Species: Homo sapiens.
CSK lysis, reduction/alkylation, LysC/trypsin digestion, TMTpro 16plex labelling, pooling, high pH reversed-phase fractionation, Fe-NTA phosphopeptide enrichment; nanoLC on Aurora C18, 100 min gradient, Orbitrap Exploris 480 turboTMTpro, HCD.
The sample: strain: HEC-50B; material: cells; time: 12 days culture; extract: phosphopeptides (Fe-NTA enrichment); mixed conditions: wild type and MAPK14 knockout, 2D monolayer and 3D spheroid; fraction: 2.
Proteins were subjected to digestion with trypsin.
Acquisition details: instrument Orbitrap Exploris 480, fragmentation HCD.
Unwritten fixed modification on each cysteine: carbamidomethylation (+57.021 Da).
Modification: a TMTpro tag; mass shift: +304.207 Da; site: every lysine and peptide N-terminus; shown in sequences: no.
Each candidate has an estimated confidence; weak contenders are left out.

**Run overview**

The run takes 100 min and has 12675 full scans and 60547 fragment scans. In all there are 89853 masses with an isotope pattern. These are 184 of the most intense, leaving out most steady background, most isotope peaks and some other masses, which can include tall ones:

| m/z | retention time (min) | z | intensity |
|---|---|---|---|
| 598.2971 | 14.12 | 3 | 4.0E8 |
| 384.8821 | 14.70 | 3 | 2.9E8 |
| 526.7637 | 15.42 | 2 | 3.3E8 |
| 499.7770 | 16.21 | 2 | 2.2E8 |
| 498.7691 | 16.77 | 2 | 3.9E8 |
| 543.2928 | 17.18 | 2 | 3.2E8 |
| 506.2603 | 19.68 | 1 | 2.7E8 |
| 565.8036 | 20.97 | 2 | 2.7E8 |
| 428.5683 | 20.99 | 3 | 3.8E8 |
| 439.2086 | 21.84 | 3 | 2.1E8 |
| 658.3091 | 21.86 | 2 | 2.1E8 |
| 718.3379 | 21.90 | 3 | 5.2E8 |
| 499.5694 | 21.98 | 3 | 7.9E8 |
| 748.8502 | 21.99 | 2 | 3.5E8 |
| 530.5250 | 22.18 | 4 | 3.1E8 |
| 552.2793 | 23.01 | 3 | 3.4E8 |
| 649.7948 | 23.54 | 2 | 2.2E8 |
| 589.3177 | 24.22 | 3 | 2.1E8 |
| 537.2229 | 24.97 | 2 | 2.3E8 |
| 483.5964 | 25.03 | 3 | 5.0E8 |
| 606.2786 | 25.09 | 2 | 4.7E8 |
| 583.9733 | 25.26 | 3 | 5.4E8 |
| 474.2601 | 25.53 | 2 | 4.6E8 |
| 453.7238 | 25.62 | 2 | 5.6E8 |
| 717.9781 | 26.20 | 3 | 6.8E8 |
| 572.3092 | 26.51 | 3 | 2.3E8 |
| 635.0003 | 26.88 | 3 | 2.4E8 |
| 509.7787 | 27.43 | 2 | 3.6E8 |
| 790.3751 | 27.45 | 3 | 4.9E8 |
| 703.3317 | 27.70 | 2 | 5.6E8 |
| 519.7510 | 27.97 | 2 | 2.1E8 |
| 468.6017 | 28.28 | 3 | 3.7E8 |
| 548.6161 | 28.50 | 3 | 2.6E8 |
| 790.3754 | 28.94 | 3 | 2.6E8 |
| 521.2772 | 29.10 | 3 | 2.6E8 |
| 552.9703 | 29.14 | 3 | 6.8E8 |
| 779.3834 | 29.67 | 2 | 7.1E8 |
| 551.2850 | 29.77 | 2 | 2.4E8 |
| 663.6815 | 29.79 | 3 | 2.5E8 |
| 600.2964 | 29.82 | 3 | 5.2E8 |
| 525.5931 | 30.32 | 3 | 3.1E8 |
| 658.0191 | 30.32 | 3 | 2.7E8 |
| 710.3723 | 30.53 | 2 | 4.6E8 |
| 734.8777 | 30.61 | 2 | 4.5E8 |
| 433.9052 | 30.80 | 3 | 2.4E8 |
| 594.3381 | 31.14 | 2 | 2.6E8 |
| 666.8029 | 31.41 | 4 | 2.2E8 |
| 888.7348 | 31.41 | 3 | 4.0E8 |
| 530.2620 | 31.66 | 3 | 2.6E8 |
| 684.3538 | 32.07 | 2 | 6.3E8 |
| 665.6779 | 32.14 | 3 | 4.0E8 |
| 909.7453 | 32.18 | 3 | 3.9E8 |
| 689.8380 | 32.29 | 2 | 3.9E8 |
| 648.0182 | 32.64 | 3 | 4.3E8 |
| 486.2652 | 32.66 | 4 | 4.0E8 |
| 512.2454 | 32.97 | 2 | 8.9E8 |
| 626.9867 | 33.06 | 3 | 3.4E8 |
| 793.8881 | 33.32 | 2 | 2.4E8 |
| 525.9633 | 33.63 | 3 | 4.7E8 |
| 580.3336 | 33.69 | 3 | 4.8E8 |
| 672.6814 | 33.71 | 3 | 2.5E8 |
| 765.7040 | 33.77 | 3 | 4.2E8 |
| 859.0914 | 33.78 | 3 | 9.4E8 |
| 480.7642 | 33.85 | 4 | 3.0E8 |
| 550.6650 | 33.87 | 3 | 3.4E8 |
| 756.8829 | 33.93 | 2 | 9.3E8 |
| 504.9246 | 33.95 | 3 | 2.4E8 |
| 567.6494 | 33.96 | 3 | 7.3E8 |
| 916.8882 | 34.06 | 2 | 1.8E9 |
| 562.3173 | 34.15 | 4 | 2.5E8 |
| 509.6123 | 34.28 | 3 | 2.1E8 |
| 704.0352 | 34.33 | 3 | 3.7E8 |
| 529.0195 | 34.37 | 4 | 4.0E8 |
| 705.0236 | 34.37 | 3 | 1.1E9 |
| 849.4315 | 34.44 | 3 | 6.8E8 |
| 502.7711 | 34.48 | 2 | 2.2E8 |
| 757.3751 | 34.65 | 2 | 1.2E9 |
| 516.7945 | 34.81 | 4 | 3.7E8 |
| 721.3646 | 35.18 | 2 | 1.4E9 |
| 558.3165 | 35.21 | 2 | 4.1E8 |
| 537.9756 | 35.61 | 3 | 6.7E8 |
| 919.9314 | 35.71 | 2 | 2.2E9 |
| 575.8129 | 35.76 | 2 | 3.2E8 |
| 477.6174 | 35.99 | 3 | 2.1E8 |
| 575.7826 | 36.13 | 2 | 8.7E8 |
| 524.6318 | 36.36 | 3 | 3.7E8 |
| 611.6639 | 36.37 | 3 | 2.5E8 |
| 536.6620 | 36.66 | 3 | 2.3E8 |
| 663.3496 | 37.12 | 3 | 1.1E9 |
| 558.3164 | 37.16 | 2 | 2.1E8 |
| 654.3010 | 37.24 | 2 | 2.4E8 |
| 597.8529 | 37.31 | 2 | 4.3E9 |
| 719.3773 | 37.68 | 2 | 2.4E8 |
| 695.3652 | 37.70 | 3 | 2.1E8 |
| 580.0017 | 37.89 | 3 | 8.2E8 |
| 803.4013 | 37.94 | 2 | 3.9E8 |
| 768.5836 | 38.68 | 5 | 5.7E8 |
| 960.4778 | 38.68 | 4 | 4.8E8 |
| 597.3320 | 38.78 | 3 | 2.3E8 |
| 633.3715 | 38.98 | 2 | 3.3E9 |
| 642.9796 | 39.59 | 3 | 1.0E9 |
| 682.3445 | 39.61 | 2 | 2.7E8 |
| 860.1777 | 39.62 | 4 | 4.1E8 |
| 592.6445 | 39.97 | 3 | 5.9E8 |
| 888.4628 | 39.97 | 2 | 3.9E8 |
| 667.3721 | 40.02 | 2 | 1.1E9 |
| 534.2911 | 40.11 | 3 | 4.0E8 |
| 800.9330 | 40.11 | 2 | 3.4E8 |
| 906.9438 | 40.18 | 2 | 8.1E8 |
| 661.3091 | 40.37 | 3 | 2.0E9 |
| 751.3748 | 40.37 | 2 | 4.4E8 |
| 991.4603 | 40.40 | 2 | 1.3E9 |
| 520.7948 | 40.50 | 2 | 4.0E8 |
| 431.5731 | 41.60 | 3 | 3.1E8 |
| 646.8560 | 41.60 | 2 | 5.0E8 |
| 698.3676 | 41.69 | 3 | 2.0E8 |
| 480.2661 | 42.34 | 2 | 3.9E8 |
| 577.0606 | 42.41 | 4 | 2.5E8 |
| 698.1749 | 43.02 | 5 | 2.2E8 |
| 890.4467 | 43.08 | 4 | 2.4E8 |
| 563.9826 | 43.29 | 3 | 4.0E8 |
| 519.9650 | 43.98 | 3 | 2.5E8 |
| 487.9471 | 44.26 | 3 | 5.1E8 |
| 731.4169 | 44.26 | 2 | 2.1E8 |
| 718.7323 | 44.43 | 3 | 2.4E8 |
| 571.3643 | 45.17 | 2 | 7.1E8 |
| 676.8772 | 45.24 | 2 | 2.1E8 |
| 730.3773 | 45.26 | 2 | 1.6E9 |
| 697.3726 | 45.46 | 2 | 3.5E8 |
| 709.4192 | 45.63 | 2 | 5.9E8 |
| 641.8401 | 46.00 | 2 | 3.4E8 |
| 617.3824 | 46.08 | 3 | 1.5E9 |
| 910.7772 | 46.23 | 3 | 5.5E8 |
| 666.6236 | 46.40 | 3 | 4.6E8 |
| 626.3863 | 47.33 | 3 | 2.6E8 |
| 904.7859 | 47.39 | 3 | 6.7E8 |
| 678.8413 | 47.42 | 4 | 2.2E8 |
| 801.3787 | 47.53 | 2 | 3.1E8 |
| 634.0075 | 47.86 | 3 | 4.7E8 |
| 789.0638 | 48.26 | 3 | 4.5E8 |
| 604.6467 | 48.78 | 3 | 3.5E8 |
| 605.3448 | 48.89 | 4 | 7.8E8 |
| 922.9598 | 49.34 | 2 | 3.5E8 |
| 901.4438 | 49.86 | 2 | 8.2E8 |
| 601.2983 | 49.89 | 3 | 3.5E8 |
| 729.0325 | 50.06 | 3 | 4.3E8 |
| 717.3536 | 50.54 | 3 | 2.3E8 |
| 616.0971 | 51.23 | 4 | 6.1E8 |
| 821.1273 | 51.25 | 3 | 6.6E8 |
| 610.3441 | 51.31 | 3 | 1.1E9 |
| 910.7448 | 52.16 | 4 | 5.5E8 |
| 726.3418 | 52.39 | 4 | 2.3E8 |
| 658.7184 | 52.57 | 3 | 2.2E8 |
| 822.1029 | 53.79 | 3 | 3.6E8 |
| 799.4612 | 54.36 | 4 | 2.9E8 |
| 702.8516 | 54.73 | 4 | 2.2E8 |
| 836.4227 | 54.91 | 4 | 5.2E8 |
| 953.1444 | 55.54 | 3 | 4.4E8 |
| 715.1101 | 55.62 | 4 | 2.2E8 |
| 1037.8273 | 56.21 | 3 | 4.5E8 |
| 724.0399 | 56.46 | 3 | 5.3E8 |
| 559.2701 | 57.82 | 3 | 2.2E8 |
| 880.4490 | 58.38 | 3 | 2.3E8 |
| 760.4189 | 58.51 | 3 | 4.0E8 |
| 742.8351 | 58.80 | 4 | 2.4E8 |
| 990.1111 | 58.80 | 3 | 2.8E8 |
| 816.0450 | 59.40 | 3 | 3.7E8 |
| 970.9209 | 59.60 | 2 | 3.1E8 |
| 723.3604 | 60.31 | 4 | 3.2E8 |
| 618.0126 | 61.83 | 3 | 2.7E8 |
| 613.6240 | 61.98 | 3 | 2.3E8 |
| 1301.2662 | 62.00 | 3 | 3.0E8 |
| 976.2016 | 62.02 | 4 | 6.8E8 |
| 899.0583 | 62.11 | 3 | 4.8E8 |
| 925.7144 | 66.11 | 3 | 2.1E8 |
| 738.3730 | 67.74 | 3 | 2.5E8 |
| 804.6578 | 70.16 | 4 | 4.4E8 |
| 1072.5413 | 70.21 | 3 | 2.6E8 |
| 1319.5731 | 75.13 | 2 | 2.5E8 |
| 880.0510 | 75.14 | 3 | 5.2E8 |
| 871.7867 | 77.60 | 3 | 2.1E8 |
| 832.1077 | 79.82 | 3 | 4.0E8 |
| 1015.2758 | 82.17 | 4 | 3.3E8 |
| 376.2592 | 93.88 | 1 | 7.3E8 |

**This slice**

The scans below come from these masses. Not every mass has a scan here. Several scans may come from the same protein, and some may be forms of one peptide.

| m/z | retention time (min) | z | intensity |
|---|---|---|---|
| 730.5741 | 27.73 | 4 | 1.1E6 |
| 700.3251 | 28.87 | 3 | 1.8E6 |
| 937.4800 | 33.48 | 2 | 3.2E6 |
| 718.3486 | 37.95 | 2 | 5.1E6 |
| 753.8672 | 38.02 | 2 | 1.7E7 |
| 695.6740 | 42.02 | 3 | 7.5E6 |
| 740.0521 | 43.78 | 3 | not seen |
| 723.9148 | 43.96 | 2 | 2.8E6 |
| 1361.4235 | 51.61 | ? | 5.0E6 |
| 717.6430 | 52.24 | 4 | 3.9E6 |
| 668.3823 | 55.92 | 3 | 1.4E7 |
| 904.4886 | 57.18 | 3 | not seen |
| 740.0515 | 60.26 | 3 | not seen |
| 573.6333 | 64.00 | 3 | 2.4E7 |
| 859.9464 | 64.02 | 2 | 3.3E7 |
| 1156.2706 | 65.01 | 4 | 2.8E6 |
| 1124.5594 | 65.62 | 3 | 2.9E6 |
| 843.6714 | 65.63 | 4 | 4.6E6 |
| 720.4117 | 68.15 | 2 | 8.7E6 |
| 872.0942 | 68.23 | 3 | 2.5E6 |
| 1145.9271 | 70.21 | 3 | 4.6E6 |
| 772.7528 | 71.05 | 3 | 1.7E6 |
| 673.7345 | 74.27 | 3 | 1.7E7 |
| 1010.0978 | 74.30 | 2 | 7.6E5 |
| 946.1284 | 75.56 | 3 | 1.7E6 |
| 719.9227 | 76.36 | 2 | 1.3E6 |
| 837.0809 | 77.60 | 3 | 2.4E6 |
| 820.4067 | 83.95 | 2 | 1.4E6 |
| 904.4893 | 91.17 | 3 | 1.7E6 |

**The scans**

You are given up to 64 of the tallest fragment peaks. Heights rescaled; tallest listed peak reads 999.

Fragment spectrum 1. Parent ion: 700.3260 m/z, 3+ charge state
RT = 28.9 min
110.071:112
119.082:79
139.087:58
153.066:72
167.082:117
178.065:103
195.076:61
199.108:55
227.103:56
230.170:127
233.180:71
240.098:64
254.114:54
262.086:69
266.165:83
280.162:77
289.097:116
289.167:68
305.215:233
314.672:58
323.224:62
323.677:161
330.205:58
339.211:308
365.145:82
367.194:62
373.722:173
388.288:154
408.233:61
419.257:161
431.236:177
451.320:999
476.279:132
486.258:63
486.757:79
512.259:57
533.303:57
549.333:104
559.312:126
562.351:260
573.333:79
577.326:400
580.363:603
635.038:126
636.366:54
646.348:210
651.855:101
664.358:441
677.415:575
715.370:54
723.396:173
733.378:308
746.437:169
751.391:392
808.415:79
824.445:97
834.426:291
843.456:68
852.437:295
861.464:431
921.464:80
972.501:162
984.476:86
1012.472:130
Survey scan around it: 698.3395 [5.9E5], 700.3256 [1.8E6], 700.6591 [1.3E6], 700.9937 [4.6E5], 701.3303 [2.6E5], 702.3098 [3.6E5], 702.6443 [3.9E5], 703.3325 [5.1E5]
Top candidate: NGTSSTCQDS(+79.97)PEK (99%)
Source protein: Fanconi anemia group J protein (BRIP1, Q9BX63)
Ions assigned:
199.11	internal-PE-CO
227.10	internal-PE
262.09	internal-TC
289.10	internal-CQ
305.22	intact tag
330.21	y3-H2O++
339.21	y3++
373.72	y4-H3PO4++
419.26	b1
431.24	y5-H3PO4++
451.32	y1
476.28	b2
549.33	a3
559.31	b3-H2O
562.35	y2-H2O
577.33	b3
580.36	y2
636.37	a4
646.35	b4-H2O
664.36	b4
677.42	y3
723.40	a5
733.38	b5-H2O
746.44	y4-H3PO4
751.39	b5
824.45	a6
834.43	b6-H2O
852.44	b6
861.46	y5-H3PO4
984.48	a7
1012.47	b7

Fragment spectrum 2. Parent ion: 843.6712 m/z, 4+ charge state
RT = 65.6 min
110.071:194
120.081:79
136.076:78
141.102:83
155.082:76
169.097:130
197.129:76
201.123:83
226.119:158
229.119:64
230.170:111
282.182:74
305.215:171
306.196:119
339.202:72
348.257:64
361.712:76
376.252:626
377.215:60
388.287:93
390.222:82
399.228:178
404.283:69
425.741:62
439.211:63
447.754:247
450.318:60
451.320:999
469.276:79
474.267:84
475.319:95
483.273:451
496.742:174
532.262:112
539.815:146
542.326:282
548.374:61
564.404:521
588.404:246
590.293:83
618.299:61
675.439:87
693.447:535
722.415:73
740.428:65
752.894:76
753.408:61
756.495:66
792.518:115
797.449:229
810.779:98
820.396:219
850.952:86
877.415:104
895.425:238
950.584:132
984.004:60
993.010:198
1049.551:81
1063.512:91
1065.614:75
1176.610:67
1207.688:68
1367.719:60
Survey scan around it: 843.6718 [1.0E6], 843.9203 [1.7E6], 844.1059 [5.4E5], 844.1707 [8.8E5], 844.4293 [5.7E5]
Top candidate: APS(+79.97)PTGPALISGAS(+79.97)PVHCAADGTVELK (85%); or APS(+79.97)PTGPALIS(+79.97)GASPVHCAADGTVELK (15%)
Source protein: Putative Polycomb group protein ASXL2 (ASXL2, Q76L83)
Ions assigned, assuming the first:
110.07	immonium H
141.10	internal-PA-CO
155.08	internal-GP
169.10	internal-PA
197.13	internal-PV
201.12	internal-IS
226.12	internal-GPA
229.12	internal-VE
282.18	internal-PAL
305.22	intact tag
339.20	internal-GPAL
348.26	a1
376.25	b1
451.32	y1
542.33	b3-H3PO4
564.40	y2
675.44	y3-H2O
693.45	y3
740.43	b5-H3PO4
752.89	y11++
792.52	y4
797.45	b6-H3PO4
820.40	b5-H2O
850.95	y13++
877.42	b6-H2O
895.43	b6
950.58	y6
993.01	y17-H3PO4++
1049.55	y18-H3PO4++
1063.51	b8
1065.61	y7
1176.61	b9
1207.69	y9
1367.72	y10

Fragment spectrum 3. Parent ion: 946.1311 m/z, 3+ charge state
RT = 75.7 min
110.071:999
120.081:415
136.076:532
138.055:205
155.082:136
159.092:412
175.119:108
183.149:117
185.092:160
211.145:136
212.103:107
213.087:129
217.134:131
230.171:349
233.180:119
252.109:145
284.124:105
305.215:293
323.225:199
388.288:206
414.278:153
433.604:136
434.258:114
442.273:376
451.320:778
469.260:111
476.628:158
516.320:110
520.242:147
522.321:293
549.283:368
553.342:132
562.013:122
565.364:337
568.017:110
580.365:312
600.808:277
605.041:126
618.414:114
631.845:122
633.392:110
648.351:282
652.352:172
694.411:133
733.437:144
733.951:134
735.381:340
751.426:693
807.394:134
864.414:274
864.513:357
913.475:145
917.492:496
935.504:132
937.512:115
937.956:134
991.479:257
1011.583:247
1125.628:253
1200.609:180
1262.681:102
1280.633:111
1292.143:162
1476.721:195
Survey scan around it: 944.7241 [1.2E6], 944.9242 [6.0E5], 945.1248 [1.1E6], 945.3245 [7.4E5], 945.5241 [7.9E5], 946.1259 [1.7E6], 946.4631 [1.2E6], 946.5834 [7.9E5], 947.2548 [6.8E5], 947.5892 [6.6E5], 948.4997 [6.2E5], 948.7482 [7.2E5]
Top candidate: EDVSIS(+79.97)PGEFEHNFLGENK (95%)
Source protein: M-phase phosphoprotein 9 (MPHOSPH9, Q99550)
Ions assigned:
110.07	immonium H
120.08	immonium F
155.08	internal-PG
252.11	internal-HN
284.12	internal-PGE
305.22	intact tag
434.26	b1
451.32	y1
549.28	b2
565.36	y2
631.85	y8++
648.35	b3
694.41	y3
735.38	b4
751.43	y4
807.39	b12-H3PO4++
864.41	b13-H3PO4++
864.51	y5
913.48	p-H3PO4+++
917.49	b6-H3PO4
937.96	b14-H3PO4++
1011.58	y6
1125.63	y7
1200.61	b9-H3PO4
1262.68	y8
1476.72	b11-H3PO4

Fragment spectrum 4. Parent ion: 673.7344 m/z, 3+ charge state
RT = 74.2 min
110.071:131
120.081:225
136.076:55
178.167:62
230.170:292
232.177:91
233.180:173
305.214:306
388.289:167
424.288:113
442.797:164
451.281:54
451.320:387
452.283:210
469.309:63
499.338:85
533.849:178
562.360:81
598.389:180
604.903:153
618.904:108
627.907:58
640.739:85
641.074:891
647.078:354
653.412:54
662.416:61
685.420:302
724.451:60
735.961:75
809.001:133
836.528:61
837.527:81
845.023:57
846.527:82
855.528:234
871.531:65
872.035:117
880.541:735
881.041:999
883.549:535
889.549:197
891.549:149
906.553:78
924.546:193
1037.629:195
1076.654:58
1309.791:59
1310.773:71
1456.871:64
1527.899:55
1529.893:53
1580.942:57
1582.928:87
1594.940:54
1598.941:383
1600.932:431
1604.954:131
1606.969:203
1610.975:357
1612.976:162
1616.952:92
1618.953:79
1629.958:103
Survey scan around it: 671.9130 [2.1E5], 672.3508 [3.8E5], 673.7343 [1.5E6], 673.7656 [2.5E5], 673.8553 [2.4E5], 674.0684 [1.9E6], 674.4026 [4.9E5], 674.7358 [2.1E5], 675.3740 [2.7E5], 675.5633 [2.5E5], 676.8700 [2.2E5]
Top candidate: FKLS(+79.97)GLSFK (99%)
Source protein: MARCKS-related protein (MARCKSL1, P49006)
Ions assigned:
120.08	immonium F
305.21	intact tag
424.29	a1
442.80	b2++
451.32	y1
452.28	b1
499.34	b3++
533.85	b4-H3PO4++
562.36	b5-H3PO4++
598.39	y2
618.90	b6-H3PO4++
641.07	p-H3PO4+++
662.42	b7-H3PO4++
685.42	y3
855.53	y5
924.55	y6-H3PO4
1037.63	y7-H3PO4

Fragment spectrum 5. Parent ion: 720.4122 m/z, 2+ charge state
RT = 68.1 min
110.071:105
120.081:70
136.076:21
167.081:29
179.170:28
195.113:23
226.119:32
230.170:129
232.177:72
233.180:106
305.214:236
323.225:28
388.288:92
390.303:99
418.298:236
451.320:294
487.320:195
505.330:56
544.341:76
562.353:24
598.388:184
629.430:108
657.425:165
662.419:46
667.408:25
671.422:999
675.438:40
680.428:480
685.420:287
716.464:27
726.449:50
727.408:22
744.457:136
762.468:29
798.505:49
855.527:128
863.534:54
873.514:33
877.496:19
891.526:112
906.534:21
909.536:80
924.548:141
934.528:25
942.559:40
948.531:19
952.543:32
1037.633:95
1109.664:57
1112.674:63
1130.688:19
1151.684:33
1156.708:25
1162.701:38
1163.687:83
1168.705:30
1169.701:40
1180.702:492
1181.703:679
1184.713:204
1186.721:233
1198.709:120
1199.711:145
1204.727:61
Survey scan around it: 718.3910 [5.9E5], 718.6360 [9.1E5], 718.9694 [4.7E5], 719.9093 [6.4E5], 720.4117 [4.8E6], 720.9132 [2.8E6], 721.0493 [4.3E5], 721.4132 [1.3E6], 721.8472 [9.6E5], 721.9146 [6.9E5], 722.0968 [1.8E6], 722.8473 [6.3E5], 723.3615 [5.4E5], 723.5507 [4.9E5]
Against scan 4, this peptide measures about 579.37 Da lighter. Shared peaks include scan 4's y1, y2, y3 and y5.
Top candidate: LS(+79.97)GLSFK (99%)
Source protein: MARCKS-related protein (MARCKSL1, P49006)
Ions assigned:
120.08	immonium F
305.21	intact tag
390.30	a1
418.30	b1
451.32	y1
487.32	b2-H3PO4
544.34	b3-H3PO4
598.39	y2
657.43	b4-H3PO4
667.41	y3-H2O
671.42	p-H3PO4++
685.42	y3
744.46	b5-H3PO4
798.51	y4
855.53	y5
891.53	b6-H3PO4
924.55	y6-H3PO4

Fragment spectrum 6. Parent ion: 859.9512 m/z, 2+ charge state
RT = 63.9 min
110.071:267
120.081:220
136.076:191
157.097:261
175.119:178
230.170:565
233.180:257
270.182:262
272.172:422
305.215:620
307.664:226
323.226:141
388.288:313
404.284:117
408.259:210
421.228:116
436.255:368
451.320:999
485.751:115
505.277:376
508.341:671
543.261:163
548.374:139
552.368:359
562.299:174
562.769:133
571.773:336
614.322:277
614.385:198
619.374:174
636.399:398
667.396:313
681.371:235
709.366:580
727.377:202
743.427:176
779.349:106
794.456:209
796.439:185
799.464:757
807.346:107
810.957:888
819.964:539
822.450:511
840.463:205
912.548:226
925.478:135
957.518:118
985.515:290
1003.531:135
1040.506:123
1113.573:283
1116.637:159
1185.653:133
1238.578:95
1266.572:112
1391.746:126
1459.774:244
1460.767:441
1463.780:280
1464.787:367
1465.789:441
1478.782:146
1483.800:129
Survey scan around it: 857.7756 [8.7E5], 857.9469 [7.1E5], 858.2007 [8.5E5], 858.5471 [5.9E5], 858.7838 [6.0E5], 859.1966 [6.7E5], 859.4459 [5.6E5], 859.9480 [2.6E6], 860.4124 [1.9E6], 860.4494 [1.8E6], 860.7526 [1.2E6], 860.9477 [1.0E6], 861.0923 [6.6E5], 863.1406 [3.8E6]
Top candidate: MS(+79.97)GFIYQGK (90%)
Source protein: Rho guanine nucleotide exchange factor 7 (ARHGEF7, Q14155) (or a close relative)
Ions assigned:
120.08	immonium F
136.08	immonium Y
305.22	intact tag
408.26	a1
436.26	b1
451.32	y1
505.28	b2-H3PO4
508.34	y2
562.30	b3-H3PO4
619.37	y3-NH3
636.40	y3
709.37	b4-H3PO4
779.35	a4
799.46	y4
807.35	b4
810.96	p-H3PO4++
822.45	b5-H3PO4
912.55	y5
985.52	b6-H3PO4
1113.57	b7-H3PO4
1116.64	y7
1185.65	y8-H3PO4

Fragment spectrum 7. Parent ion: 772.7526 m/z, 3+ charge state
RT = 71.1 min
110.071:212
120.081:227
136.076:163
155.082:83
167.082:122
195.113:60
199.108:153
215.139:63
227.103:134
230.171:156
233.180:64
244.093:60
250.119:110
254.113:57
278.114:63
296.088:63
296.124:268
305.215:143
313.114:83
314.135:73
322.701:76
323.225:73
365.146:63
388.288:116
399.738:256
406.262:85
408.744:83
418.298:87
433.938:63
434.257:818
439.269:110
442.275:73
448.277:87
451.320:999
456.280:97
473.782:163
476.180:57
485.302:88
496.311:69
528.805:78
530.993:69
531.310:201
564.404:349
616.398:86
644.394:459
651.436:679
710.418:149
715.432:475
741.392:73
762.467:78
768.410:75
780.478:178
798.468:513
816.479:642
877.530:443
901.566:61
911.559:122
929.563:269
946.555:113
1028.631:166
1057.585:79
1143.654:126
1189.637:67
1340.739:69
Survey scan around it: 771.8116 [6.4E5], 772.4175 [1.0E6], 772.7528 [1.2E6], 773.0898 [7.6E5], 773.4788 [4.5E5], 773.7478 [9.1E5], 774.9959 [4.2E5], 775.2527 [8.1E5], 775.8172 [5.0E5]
Top candidate: EPLATLVDQS(+79.97)PESLK selected as M+1 (99%)
Source protein: Putative Polycomb group protein ASXL2 (ASXL2, Q76L83)
Ions assigned:
199.11	internal-PE-CO
215.14	internal-TL
227.10	internal-PE
244.09	internal-DQ
296.12	internal-PES-H2O
305.22	intact tag
314.14	internal-PES
406.26	a1
434.26	b1
439.27	y5++
451.32	y1
473.78	y6-H3PO4++
496.31	internal-PLATL
531.31	b2
564.40	y2
616.40	a3
644.39	b3
651.44	y3
715.43	b4
762.47	y4-H2O
780.48	y4
798.47	b5-H2O
816.48	b5
877.53	y5
901.57	a6
911.56	b6-H2O
929.56	b6
946.56	y6-H3PO4
1028.63	b7
1143.65	b8
1189.64	y8-H3PO4
1340.74	b10-H3PO4

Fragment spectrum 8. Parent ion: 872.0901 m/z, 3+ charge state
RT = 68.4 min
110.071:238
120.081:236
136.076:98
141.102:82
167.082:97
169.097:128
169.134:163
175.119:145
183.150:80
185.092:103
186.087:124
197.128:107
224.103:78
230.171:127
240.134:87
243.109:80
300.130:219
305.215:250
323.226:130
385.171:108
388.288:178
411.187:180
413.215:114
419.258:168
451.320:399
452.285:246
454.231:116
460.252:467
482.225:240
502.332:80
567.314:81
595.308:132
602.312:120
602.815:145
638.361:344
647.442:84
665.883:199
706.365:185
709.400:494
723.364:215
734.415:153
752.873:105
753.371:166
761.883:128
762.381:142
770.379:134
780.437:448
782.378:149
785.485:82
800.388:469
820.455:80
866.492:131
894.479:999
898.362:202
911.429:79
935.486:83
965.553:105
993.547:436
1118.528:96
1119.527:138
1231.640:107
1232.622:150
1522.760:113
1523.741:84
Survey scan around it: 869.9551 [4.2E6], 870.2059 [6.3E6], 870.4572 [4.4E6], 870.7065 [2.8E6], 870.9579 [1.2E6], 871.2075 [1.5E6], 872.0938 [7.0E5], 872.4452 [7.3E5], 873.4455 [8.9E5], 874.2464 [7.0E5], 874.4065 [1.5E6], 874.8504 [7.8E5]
Top candidate: FWAANVPPSEALQPSSS(+79.97)PSTR selected as M+1 (65%); or FWAANVPPSEALQPSS(+79.97)SPSTR selected as M+1 (10%); or FWAANVPPSEALQPS(+79.97)SSPSTR selected as M+1 (5%); or FWAANVPPSEALQ(+0.98)PS(+79.97)SSPSTR (5%)
Source protein: Arf-GAP with Rho-GAP domain, ANK repeat and PH domain-containing protein 1 (ARAP1, Q96P48)
Ions assigned, assuming the first:
120.08	immonium F
167.08	internal-PS-H2O
169.13	internal-VP-CO
175.12	y1
185.09	internal-PS
186.09	internal-AN
197.13	internal-VP
305.22	intact tag
385.17	internal-PSEA
411.19	internal-PPSE
452.29	b1
460.25	y4
482.23	internal-PPSEA
595.31	internal-PPSEAL
638.36	b2
709.40	b3
761.88	y15-H3PO4++
762.38	y15-H3PO4++ isotope
780.44	b4
800.39	y8-H3PO4
894.48	b5
898.36	y8
965.55	a6
993.55	b6
1522.76	y15-H3PO4

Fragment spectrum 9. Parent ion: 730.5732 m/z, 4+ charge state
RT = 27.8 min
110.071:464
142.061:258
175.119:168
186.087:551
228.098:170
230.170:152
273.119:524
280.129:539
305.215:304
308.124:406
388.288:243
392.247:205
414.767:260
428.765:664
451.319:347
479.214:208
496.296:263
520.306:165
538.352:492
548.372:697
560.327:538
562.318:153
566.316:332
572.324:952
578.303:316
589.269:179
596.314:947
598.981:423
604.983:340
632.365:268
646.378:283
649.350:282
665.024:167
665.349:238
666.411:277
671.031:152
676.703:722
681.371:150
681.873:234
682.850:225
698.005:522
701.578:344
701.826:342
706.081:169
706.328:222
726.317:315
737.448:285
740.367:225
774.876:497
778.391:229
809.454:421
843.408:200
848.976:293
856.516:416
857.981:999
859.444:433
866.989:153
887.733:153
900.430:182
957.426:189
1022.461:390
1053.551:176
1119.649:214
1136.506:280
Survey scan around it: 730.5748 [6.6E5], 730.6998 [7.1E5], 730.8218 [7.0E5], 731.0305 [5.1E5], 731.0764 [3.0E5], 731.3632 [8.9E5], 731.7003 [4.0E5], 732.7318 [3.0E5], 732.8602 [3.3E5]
Top candidate: SQEEEDNHS(+79.97)DEEDRASEPK (98%)
Source protein: Zinc finger CCCH domain-containing protein 18 (ZC3H18, Q86VM9)
Ions assigned:
110.07	immonium H
305.22	intact tag
392.25	b1
451.32	y1
496.30	y6++
520.31	b2
548.37	y2
649.35	b3
682.85	y9++
706.08	p-H3PO4++++
706.33	p-H3PO4++++ isotope
726.32	p-NH3++++
740.37	y10++
774.88	y11-H3PO4++
778.39	b4
843.41	y12-H3PO4++
900.43	y13-H3PO4++
1022.46	b6
1136.51	b7

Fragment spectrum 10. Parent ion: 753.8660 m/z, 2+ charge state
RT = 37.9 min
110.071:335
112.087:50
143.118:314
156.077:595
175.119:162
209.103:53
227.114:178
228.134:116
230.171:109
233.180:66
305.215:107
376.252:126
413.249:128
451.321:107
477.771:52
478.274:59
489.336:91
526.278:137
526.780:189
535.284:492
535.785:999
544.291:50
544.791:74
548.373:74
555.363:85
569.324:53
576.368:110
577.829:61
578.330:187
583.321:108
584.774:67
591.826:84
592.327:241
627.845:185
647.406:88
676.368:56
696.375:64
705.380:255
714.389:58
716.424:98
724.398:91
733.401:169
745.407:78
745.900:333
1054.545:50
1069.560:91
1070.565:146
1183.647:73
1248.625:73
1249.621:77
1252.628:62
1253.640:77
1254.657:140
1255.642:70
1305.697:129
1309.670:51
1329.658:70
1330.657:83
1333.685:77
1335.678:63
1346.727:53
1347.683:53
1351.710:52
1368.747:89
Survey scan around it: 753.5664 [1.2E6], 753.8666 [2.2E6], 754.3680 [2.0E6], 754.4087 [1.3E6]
Top candidate: ALSAS(+79.97)HTDLAH (55%); or ALSASHT(+79.97)DLAH (40%)
Source protein: Isoform J of Kinesin light chain 1 (KLC1, Q07866-4) (or a close relative)
Ions assigned, assuming the first:
110.07	immonium H
156.08	y1
209.10	y2-H2O
227.11	y2
305.22	intact tag
376.25	b1
477.77	b7-H3PO4++
478.27	b7-H3PO4++ isotope
489.34	b2
535.28	b8-H3PO4++
548.37	a3
576.37	b3
591.83	b9-H3PO4++
647.41	b4
716.42	b5-H3PO4
1069.56	b8-H3PO4

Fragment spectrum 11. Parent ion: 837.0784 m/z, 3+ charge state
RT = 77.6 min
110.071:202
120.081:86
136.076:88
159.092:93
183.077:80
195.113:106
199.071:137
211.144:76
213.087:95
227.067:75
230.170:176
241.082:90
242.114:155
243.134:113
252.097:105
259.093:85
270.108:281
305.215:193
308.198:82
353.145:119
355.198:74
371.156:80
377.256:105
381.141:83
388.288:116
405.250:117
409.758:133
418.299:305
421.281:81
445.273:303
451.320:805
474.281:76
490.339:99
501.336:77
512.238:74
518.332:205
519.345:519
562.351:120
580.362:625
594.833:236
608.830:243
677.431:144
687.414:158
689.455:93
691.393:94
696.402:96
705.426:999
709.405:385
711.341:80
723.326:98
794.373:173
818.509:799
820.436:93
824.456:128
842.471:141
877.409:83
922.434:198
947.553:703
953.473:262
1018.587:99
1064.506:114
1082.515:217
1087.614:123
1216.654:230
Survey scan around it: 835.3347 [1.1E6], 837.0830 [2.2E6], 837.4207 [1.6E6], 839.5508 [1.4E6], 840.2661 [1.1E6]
Top candidate: LTWLEAS(+79.97)EIEDEEEK (99%)
Source protein: Arf-GAP with Rho-GAP domain, ANK repeat and PH domain-containing protein 1 (ARAP1, Q96P48)
Ions assigned:
159.09	immonium W
241.08	internal-EE-H2O
243.13	internal-LE
259.09	internal-EE
305.22	intact tag
418.30	b1
451.32	y1
501.34	b2-H2O
519.35	b2
562.35	y2-H2O
580.36	y2
677.43	a3
687.41	b3-H2O
691.39	y3-H2O
705.43	b3
709.41	y3
818.51	b4
820.44	y4-H2O
947.55	b5
953.47	y5
1018.59	b6
1064.51	y6-H2O
1082.52	y6
1087.61	b7-H3PO4
1216.65	b8-H3PO4

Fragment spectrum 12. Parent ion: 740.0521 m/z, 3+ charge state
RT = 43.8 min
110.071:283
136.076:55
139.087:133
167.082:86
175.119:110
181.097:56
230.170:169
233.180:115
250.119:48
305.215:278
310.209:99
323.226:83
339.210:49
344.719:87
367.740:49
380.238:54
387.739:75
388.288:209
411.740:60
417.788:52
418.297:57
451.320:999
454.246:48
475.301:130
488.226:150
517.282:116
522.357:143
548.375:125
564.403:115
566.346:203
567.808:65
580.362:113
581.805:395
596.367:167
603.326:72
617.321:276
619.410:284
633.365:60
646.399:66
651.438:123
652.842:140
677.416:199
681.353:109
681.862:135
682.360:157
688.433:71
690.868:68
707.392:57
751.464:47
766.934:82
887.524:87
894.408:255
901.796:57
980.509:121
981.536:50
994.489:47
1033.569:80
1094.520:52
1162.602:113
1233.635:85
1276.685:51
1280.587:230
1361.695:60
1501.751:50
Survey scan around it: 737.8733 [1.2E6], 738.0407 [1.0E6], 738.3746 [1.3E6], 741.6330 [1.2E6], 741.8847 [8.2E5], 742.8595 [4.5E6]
Top candidate: RGDVTAEEAAGAS(+79.97)PAK (99%)
Source protein: MARCKS-related protein (MARCKSL1, P49006)
Ions assigned:
305.22	intact tag
310.21	y3++
344.72	y4-H3PO4++
380.24	y5-H3PO4++
451.32	y1
517.28	b7++
522.36	y2
581.81	b8++
617.32	b9++
619.41	y3
633.37	b3
652.84	b10++
681.35	b11++
688.43	y4-H3PO4
707.39	p-H3PO4+++
887.52	y7-H3PO4
1033.57	b7
1162.60	b8
1233.64	b9
1361.70	b11
1501.75	b13-H3PO4

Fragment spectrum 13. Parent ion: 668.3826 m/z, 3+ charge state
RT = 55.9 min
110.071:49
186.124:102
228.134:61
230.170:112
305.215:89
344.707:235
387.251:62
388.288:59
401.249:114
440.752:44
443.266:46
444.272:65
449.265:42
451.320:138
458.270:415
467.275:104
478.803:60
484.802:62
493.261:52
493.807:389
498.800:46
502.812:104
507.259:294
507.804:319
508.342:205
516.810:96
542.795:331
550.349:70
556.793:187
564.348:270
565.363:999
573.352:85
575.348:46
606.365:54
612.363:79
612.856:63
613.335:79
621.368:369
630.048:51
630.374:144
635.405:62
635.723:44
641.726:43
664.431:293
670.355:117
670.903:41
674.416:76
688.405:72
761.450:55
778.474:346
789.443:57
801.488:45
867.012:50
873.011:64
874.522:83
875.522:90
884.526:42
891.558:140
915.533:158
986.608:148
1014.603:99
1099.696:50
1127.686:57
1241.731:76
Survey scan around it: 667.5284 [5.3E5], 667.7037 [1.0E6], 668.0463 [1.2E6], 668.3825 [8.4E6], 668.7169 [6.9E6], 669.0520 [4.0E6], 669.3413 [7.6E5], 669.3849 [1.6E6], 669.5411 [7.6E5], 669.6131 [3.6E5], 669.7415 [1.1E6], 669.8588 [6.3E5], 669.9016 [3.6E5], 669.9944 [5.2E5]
Top candidate: RASS(+79.97)LNVLNVGGK (80%); or RAS(+79.97)SLNVLNVGGK (20%)
Source protein: Isoform J of Kinesin light chain 1 (KLC1, Q07866-4) (or a close relative)
Ions assigned, assuming the first:
228.13	internal-LN
305.22	intact tag
344.71	b4-H3PO4++
401.25	b5-H3PO4++
451.32	y1
458.27	b6-H3PO4++
507.26	b6++
507.80	b7-H3PO4++
508.34	y2
556.79	b7++
564.35	b8-H3PO4++
565.36	y3
613.34	b8++
621.37	b9-H3PO4++
635.72	p-H3PO4+++
664.43	y4
670.36	b9++
670.90	b10-H3PO4++
688.41	b4-H3PO4
761.45	y5-NH3
778.47	y5
801.49	b5-H3PO4
891.56	y6
915.53	b6-H3PO4
1014.60	b7-H3PO4
1127.69	b8-H3PO4
1241.73	b9-H3PO4

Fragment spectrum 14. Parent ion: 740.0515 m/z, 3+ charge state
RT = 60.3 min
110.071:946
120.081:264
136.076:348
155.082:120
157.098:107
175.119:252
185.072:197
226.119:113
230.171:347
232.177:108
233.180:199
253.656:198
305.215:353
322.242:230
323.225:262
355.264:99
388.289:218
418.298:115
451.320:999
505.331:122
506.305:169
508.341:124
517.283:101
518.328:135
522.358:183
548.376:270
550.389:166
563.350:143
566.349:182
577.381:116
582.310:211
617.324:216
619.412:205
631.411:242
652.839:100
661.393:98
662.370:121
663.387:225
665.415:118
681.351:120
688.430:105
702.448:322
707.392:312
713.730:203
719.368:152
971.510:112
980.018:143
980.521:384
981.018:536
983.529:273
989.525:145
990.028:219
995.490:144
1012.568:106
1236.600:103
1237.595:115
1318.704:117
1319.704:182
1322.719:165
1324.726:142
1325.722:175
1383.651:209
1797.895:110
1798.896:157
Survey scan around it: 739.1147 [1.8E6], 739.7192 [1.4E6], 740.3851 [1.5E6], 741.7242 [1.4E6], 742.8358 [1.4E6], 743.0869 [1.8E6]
Same precursor as scan 12, but 16 min later. Shared peaks include scan 12's b7++, b9++, b10++, b11++, y1, y2 and y3.
Top candidate: RGDVTAEEAAGAS(+79.97)PAK (99%)
Source protein: MARCKS-related protein (MARCKSL1, P49006)
Ions assigned:
305.22	intact tag
451.32	y1
505.33	y2-NH3
517.28	b7++
522.36	y2
617.32	b9++
619.41	y3
652.84	b10++
681.35	b11++
688.43	y4-H3PO4
707.39	p-H3PO4+++

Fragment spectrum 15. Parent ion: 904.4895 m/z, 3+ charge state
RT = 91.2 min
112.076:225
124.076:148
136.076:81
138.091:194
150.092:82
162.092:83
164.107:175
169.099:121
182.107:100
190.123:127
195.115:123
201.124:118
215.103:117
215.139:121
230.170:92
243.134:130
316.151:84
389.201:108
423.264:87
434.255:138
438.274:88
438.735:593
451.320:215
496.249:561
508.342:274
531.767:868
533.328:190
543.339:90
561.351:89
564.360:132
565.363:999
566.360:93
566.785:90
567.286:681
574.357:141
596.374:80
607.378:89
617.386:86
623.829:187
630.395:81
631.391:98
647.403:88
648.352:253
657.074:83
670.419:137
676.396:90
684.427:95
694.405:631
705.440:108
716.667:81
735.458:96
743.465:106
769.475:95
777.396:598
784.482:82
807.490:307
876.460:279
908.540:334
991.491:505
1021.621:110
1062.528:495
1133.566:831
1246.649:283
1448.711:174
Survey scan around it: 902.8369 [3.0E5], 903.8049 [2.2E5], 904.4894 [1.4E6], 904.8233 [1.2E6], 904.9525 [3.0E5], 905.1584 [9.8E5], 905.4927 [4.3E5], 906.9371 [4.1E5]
Top candidate: EVDEVDAALSDLEITLEGGK (99%)
Source protein: Fermitin family homolog 2 (FERMT2, Q96AC1)
Ions assigned:
201.12	internal-LS
215.10	internal-VD
215.14	internal-IT
243.13	internal-LE
316.15	internal-LSD
434.26	b1
451.32	y1
508.34	y2
533.33	b2
565.36	y3
648.35	b3
676.40	y4-H2O
694.41	y4
777.40	b4
807.49	y5
876.46	b5
908.54	y6
991.49	b6
1021.62	y7
1062.53	b7
1133.57	b8
1246.65	b9
1448.71	b11

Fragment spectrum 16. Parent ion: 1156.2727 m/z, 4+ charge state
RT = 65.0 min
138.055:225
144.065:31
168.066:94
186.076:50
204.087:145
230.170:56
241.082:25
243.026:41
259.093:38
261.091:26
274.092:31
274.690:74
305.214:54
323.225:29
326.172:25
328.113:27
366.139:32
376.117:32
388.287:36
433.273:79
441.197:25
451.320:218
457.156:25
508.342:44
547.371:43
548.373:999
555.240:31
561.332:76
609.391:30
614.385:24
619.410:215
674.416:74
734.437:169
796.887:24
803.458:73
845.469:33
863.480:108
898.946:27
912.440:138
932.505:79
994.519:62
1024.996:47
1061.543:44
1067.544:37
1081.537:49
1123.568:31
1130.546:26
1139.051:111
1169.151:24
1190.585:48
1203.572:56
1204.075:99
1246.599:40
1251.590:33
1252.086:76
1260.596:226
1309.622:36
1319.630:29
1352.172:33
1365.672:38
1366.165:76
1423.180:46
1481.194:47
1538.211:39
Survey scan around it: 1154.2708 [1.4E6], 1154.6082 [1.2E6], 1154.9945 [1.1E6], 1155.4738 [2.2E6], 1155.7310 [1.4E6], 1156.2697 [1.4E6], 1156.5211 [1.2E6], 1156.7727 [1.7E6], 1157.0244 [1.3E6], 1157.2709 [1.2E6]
Top candidate: QQLEEEEENFSRPQIDENPLDDNS(+79.97)EEEMEDAPK (99%)
Source protein: DnaJ homolog subfamily C member 21 (DNAJC21, Q5F1R6)
Ions assigned:
241.08	internal-EE-H2O
259.09	internal-EE
261.09	internal-EM
274.69	y2++
305.21	intact tag
326.17	internal-PLD
376.12	internal-MED
433.27	b1
441.20	internal-PLDD
451.32	y1
548.37	y2
555.24	internal-PLDDN
561.33	b2
619.41	y3
674.42	b3
734.44	y4
803.46	b4
845.47	y5-H2O
863.48	y5
912.44	b12++
932.51	b5
994.52	y6
1025.00	b14++
1061.54	b6
1081.54	b15++
1123.57	y7
1130.55	b16-NH3++
1139.05	b16++
1190.59	b7
1203.57	b17++
1204.08	b17++ isotope
1251.59	b18-H2O++
1252.09	b18-NH3++
1260.60	b18++
1319.63	b8
1365.67	b20++
1366.17	b20++ isotope
1423.18	b21++

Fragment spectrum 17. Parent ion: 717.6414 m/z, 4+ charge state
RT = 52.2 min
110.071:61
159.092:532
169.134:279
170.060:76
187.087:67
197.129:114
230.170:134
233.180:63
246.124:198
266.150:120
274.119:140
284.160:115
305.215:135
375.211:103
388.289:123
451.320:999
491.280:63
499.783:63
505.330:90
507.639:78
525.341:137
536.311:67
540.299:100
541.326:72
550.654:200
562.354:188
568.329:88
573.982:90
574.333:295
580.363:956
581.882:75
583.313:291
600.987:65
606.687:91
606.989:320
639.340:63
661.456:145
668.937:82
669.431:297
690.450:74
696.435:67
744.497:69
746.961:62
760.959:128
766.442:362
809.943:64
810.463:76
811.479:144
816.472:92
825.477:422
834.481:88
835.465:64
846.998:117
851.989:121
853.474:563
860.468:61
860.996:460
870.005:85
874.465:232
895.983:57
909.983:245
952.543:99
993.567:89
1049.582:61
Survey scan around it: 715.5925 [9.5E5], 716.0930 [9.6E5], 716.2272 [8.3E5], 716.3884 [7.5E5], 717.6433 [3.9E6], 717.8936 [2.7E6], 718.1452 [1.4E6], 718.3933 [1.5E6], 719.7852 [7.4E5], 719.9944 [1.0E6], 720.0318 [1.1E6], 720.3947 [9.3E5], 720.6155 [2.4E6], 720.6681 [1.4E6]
Top candidate: RKSS(+79.97)LTQEEAPVSWEK (65%); or RKS(+79.97)SLTQEEAPVSWEK (30%)
Source protein: Putative Polycomb group protein ASXL2 (ASXL2, Q76L83)
Ions assigned, assuming the first:
159.09	immonium W
169.13	internal-PV-CO
197.13	internal-PV
246.12	internal-SW-CO
266.15	internal-PVS-H2O
274.12	internal-SW
284.16	internal-PVS
305.22	intact tag
375.21	y3-NH3++
451.32	y1
525.34	b4-H3PO4++
540.30	b8+++
562.35	y2-H2O
574.33	b4++
580.36	y2
581.88	b5-H3PO4++
583.31	b9+++
606.99	b10+++
639.34	b11+++
696.44	b7-H3PO4++
760.96	b8-H3PO4++
766.44	y3
809.94	b8++
825.48	b9-H3PO4++
835.47	y4-H2O
853.47	y4
861.00	b10-H3PO4++
874.47	b9++
909.98	b10++
952.54	y5

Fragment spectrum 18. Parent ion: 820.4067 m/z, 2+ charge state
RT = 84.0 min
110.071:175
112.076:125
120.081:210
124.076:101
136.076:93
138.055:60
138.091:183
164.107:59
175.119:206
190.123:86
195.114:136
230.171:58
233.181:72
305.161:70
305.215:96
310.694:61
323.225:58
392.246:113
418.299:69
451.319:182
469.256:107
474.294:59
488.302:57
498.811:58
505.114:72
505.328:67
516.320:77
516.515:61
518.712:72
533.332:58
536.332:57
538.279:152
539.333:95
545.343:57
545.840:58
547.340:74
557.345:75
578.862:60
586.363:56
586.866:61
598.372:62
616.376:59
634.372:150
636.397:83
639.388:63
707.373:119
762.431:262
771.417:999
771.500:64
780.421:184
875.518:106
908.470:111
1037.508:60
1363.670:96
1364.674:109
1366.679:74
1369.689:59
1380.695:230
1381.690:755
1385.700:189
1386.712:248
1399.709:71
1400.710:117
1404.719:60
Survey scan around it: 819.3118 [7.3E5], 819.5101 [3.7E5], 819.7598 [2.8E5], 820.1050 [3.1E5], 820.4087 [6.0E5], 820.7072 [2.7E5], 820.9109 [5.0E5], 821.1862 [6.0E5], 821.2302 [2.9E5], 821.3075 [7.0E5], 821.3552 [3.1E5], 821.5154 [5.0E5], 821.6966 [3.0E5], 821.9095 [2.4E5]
Top candidate: SLEQIES(+79.97)FFR (99%)
Source protein: Solute carrier family 2, facilitated glucose transporter member 6 (SLC2A6, Q9UGQ3)
Ions assigned:
120.08	immonium F
175.12	y1
305.16	y2-NH3
305.22	intact tag
392.25	b1
469.26	y3
505.33	b2
538.28	y4-H3PO4
634.37	b3
762.43	b4
771.42	p-H3PO4++
875.52	b5
908.47	y7-H3PO4
1037.51	y8-H3PO4

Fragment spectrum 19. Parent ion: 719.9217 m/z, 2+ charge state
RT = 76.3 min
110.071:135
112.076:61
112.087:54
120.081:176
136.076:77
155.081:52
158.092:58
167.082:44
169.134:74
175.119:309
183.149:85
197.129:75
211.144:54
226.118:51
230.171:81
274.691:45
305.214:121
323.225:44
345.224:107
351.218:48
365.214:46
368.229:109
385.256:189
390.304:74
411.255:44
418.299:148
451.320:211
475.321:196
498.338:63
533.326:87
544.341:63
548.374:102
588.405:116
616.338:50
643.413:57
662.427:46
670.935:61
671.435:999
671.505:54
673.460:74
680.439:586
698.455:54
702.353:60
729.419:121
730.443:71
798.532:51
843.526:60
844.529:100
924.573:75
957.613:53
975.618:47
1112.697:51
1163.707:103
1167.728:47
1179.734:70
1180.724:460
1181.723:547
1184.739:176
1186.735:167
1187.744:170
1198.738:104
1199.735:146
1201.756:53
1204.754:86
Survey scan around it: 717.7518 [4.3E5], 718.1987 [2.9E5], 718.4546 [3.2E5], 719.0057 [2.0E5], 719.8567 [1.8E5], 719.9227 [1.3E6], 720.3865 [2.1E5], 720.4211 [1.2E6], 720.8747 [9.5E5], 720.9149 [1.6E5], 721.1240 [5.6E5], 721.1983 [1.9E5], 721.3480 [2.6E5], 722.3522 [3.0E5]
Top candidate: LGS(+79.97)VSLIPLR (95%)
Source protein: Arf-GAP with Rho-GAP domain, ANK repeat and PH domain-containing protein 1 (ARAP1, Q96P48)
Ions assigned:
112.09	immonium R-NH3
158.09	y1-NH3
175.12	y1
305.21	intact tag
368.23	y3-NH3
385.26	y3
390.30	a1
418.30	b1
475.32	b2
498.34	y4
544.34	b3-H3PO4
643.41	b4-H3PO4
670.94	p-H3PO4++
680.44	y6-H2O
698.46	y6
730.44	b5-H3PO4
843.53	b6-H3PO4

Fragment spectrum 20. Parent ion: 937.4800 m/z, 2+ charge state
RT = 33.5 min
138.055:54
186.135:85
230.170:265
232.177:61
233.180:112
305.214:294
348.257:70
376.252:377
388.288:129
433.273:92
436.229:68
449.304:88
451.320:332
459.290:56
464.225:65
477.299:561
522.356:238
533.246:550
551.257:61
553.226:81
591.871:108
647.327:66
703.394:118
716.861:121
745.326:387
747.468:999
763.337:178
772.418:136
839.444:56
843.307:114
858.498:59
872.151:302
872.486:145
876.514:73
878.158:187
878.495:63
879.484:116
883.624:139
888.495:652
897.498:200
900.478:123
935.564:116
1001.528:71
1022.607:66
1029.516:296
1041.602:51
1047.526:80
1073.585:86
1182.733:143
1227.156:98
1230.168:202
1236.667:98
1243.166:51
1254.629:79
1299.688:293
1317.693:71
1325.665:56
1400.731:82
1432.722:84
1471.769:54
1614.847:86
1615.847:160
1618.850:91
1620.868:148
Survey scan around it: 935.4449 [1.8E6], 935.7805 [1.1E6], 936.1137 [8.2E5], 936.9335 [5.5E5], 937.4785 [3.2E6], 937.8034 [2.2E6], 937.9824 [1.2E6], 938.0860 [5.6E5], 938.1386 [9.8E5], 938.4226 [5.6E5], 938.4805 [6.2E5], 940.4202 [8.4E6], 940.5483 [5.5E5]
Top candidate: ATPES(+79.97)QEPQAK (99%)
Source protein: MARCKS-related protein (MARCKSL1, P49006)
Ions assigned:
305.21	intact tag
348.26	a1
376.25	b1
449.30	a2
451.32	y1
459.29	b2-H2O
477.30	b2
522.36	y2
703.39	b4
747.47	y4
772.42	b5-H3PO4
858.50	y5-H2O
876.51	y5
888.50	p-H3PO4++
900.48	b6-H3PO4
1029.52	b7-H3PO4
1073.59	y7-H3PO4
1254.63	b9-H3PO4
1299.69	y9-H3PO4
1325.67	b10-H3PO4
1400.73	y10-H3PO4

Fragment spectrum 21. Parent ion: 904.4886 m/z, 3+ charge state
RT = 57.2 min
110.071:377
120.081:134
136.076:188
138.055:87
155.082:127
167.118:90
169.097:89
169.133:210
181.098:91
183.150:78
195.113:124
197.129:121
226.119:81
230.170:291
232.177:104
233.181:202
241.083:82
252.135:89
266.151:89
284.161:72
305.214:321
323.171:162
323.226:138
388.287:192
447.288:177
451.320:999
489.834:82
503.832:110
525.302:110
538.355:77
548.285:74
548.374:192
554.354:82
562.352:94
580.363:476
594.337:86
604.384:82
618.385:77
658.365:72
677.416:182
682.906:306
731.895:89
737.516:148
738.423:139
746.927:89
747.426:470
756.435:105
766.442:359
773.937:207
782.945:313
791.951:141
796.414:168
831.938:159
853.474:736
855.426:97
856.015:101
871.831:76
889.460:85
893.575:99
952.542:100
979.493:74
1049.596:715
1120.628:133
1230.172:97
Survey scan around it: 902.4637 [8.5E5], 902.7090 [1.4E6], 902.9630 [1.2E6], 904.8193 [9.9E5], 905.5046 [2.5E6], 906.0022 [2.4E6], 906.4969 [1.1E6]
Top candidate: KSS(+79.97)LTQEEAPVSWEK (80%); or KS(+79.97)SLTQEEAPVSWEK (20%)
Source protein: Putative Polycomb group protein ASXL2 (ASXL2, Q76L83)
Ions assigned, assuming the first:
169.10	internal-AP
169.13	internal-PV-CO
197.13	internal-PV
266.15	internal-PVS-H2O
284.16	internal-PVS
305.21	intact tag
447.29	b3-H3PO4++
451.32	y1
503.83	b4-H3PO4++
525.30	y6++
554.35	b5-H3PO4++
562.35	y2-H2O
580.36	y2
594.34	b5-H2O++
618.39	b6-H3PO4++
658.37	b6-H2O++
682.91	b7-H3PO4++
731.90	b7++
737.52	b1
747.43	b8-H3PO4++
766.44	y3
782.95	b9-H3PO4++
796.41	b8++
831.94	b9++
853.47	y4
871.83	p-H3PO4+++
893.58	b3-H3PO4
952.54	y5
1049.60	y6
1120.63	y7

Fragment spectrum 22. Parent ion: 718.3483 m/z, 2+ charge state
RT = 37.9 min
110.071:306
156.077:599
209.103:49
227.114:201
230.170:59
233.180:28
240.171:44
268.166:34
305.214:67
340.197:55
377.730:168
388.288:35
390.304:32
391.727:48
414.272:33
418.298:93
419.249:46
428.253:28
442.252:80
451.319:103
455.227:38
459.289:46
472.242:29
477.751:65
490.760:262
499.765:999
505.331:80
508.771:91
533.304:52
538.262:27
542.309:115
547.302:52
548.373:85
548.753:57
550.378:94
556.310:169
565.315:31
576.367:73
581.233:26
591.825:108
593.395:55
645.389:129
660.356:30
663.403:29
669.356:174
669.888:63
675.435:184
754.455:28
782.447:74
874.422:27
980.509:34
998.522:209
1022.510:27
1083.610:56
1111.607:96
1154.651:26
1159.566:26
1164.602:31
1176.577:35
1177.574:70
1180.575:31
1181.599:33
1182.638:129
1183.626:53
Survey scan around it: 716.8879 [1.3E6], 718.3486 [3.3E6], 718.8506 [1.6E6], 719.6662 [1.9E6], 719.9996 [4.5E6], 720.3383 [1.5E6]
Top candidate: LSAS(+79.97)HTDLAH (65%); or LSASHT(+79.97)DLAH (35%)
Source protein: Isoform J of Kinesin light chain 1 (KLC1, Q07866-4) (or a close relative)
Ions assigned, assuming the first:
110.07	immonium H
156.08	y1
209.10	y2-H2O
227.11	y2
305.21	intact tag
340.20	y3
390.30	a1
391.73	b5-H3PO4++
418.30	b1
442.25	b6-H3PO4++
455.23	y4
499.77	b7-H3PO4++
505.33	b2
538.26	y5-H2O
548.37	a3
548.75	b7++
556.31	b8-H3PO4++
576.37	b3
591.83	b9-H3PO4++
645.39	b4-H3PO4
669.36	p-H3PO4++
782.45	b5-H3PO4
998.52	b7-H3PO4
1111.61	b8-H3PO4
1182.64	b9-H3PO4

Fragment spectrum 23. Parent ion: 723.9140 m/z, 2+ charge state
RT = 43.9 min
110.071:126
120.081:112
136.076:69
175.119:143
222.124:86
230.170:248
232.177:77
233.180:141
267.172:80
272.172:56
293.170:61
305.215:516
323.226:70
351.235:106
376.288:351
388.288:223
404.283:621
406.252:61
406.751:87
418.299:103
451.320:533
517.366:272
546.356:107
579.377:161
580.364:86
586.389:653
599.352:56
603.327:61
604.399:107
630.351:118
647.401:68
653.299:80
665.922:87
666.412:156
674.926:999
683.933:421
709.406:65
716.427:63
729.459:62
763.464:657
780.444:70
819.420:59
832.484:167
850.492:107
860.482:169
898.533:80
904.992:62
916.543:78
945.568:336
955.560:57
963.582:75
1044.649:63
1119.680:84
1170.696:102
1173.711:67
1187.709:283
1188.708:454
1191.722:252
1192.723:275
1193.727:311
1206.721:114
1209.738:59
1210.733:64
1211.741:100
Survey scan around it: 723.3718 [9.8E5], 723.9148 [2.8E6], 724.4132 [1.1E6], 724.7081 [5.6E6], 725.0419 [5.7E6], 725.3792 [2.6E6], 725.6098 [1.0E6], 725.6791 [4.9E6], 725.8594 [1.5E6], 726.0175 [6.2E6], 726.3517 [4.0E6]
Top candidate: VIS(+79.97)PSQK (99%)
Source protein: Putative Polycomb group protein ASXL2 (ASXL2, Q76L83)
Ions assigned:
305.22	intact tag
376.29	a1
404.28	b1
451.32	y1
517.37	b2
579.38	y2
586.39	b3-H3PO4
666.41	y3
674.93	p-H3PO4++
763.46	y4
832.48	y5-H3PO4
898.53	b6-H3PO4
945.57	y6-H3PO4

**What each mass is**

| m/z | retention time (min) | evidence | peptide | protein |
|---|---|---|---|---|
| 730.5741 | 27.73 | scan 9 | SQEEEDNHS(+79.97)DEEDRASEPK | ZC3H18 |
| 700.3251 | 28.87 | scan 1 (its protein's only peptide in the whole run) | NGTSSTCQDS(+79.97)PEK | BRIP1 (rests on one peptide) |
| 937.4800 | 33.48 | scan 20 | ATPES(+79.97)QEPQAK | MARCKSL1 |
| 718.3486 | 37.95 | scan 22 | LSAS(+79.97)HTDLAH (site uncertain) | KLC1 (or a close relative) |
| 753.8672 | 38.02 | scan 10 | ALSAS(+79.97)HTDLAH (site uncertain) | KLC1 (or a close relative) |
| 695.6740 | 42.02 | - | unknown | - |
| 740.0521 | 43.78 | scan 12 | RGDVTAEEAAGAS(+79.97)PAK | MARCKSL1 |
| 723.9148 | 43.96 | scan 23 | VIS(+79.97)PSQK | ASXL2 |
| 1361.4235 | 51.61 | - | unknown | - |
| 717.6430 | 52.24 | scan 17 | RKSS(+79.97)LTQEEAPVSWEK (site uncertain) | ASXL2 |
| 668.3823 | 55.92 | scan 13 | RASS(+79.97)LNVLNVGGK (site uncertain) | KLC1 (or a close relative) |
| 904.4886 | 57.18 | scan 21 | KSS(+79.97)LTQEEAPVSWEK (site uncertain) | ASXL2 |
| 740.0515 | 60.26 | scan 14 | RGDVTAEEAAGAS(+79.97)PAK | MARCKSL1 |
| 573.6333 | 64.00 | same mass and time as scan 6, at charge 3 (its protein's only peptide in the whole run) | MS(+79.97)GFIYQGK | ARHGEF7 (or a close relative) (rests on one peptide) |
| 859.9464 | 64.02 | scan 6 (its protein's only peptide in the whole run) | MS(+79.97)GFIYQGK | ARHGEF7 (or a close relative) (rests on one peptide) |
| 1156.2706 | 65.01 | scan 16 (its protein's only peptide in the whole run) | QQLEEEEENFSRPQIDENPLDDNS(+79.97)EEEMEDAPK | DNAJC21 (rests on one peptide) |
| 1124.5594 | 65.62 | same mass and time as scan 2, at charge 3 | APS(+79.97)PTGPALISGAS(+79.97)PVHCAADGTVELK (site uncertain) | ASXL2 |
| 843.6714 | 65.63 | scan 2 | APS(+79.97)PTGPALISGAS(+79.97)PVHCAADGTVELK (site uncertain) | ASXL2 |
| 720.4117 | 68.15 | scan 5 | LS(+79.97)GLSFK | MARCKSL1 |
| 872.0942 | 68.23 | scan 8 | FWAANVPPSEALQPSSS(+79.97)PSTR selected as M+1 (modification uncertain) | ARAP1 |
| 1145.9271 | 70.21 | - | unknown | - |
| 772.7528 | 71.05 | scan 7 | EPLATLVDQS(+79.97)PESLK selected as M+1 | ASXL2 |
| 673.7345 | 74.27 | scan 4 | FKLS(+79.97)GLSFK | MARCKSL1 |
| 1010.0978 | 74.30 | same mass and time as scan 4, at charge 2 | FKLS(+79.97)GLSFK | MARCKSL1 |
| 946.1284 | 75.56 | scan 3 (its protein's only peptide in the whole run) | EDVSIS(+79.97)PGEFEHNFLGENK | MPHOSPH9 (rests on one peptide) |
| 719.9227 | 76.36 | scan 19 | LGS(+79.97)VSLIPLR | ARAP1 |
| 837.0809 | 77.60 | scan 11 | LTWLEAS(+79.97)EIEDEEEK | ARAP1 |
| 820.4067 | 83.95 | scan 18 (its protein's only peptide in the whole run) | SLEQIES(+79.97)FFR | SLC2A6 (rests on one peptide) |
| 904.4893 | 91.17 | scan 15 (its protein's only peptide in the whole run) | EVDEVDAALSDLEITLEGGK | FERMT2 (rests on one peptide) |

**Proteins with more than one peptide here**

- Scans 2, 7, 17, 21 and 23: 5 peptides of Putative Polycomb group protein ASXL2 (ASXL2, Q76L83). These scans cover residues 154-160, 553-583 and 832-858 of its 1435 residues.
- Scans 4, 5, 12, 14 and 20: 4 peptides of MARCKS-related protein (MARCKSL1, P49006). These scans cover residues 10-25, 98-106 and 147-157 of its 195 residues.
- Scans 8, 11 and 19: 3 peptides of Arf-GAP with Rho-GAP domain, ANK repeat and PH domain-containing protein 1 (ARAP1, Q96P48). These scans cover residues 616-636, 1049-1063 and 1417-1426 of its 1450 residues.
- Scans 10, 13 and 22: 3 peptides of Isoform J of Kinesin light chain 1 (KLC1, Q07866-4). These scans cover residues 597-609 and 627-637 of its 637 residues. Each could also come from a close relative.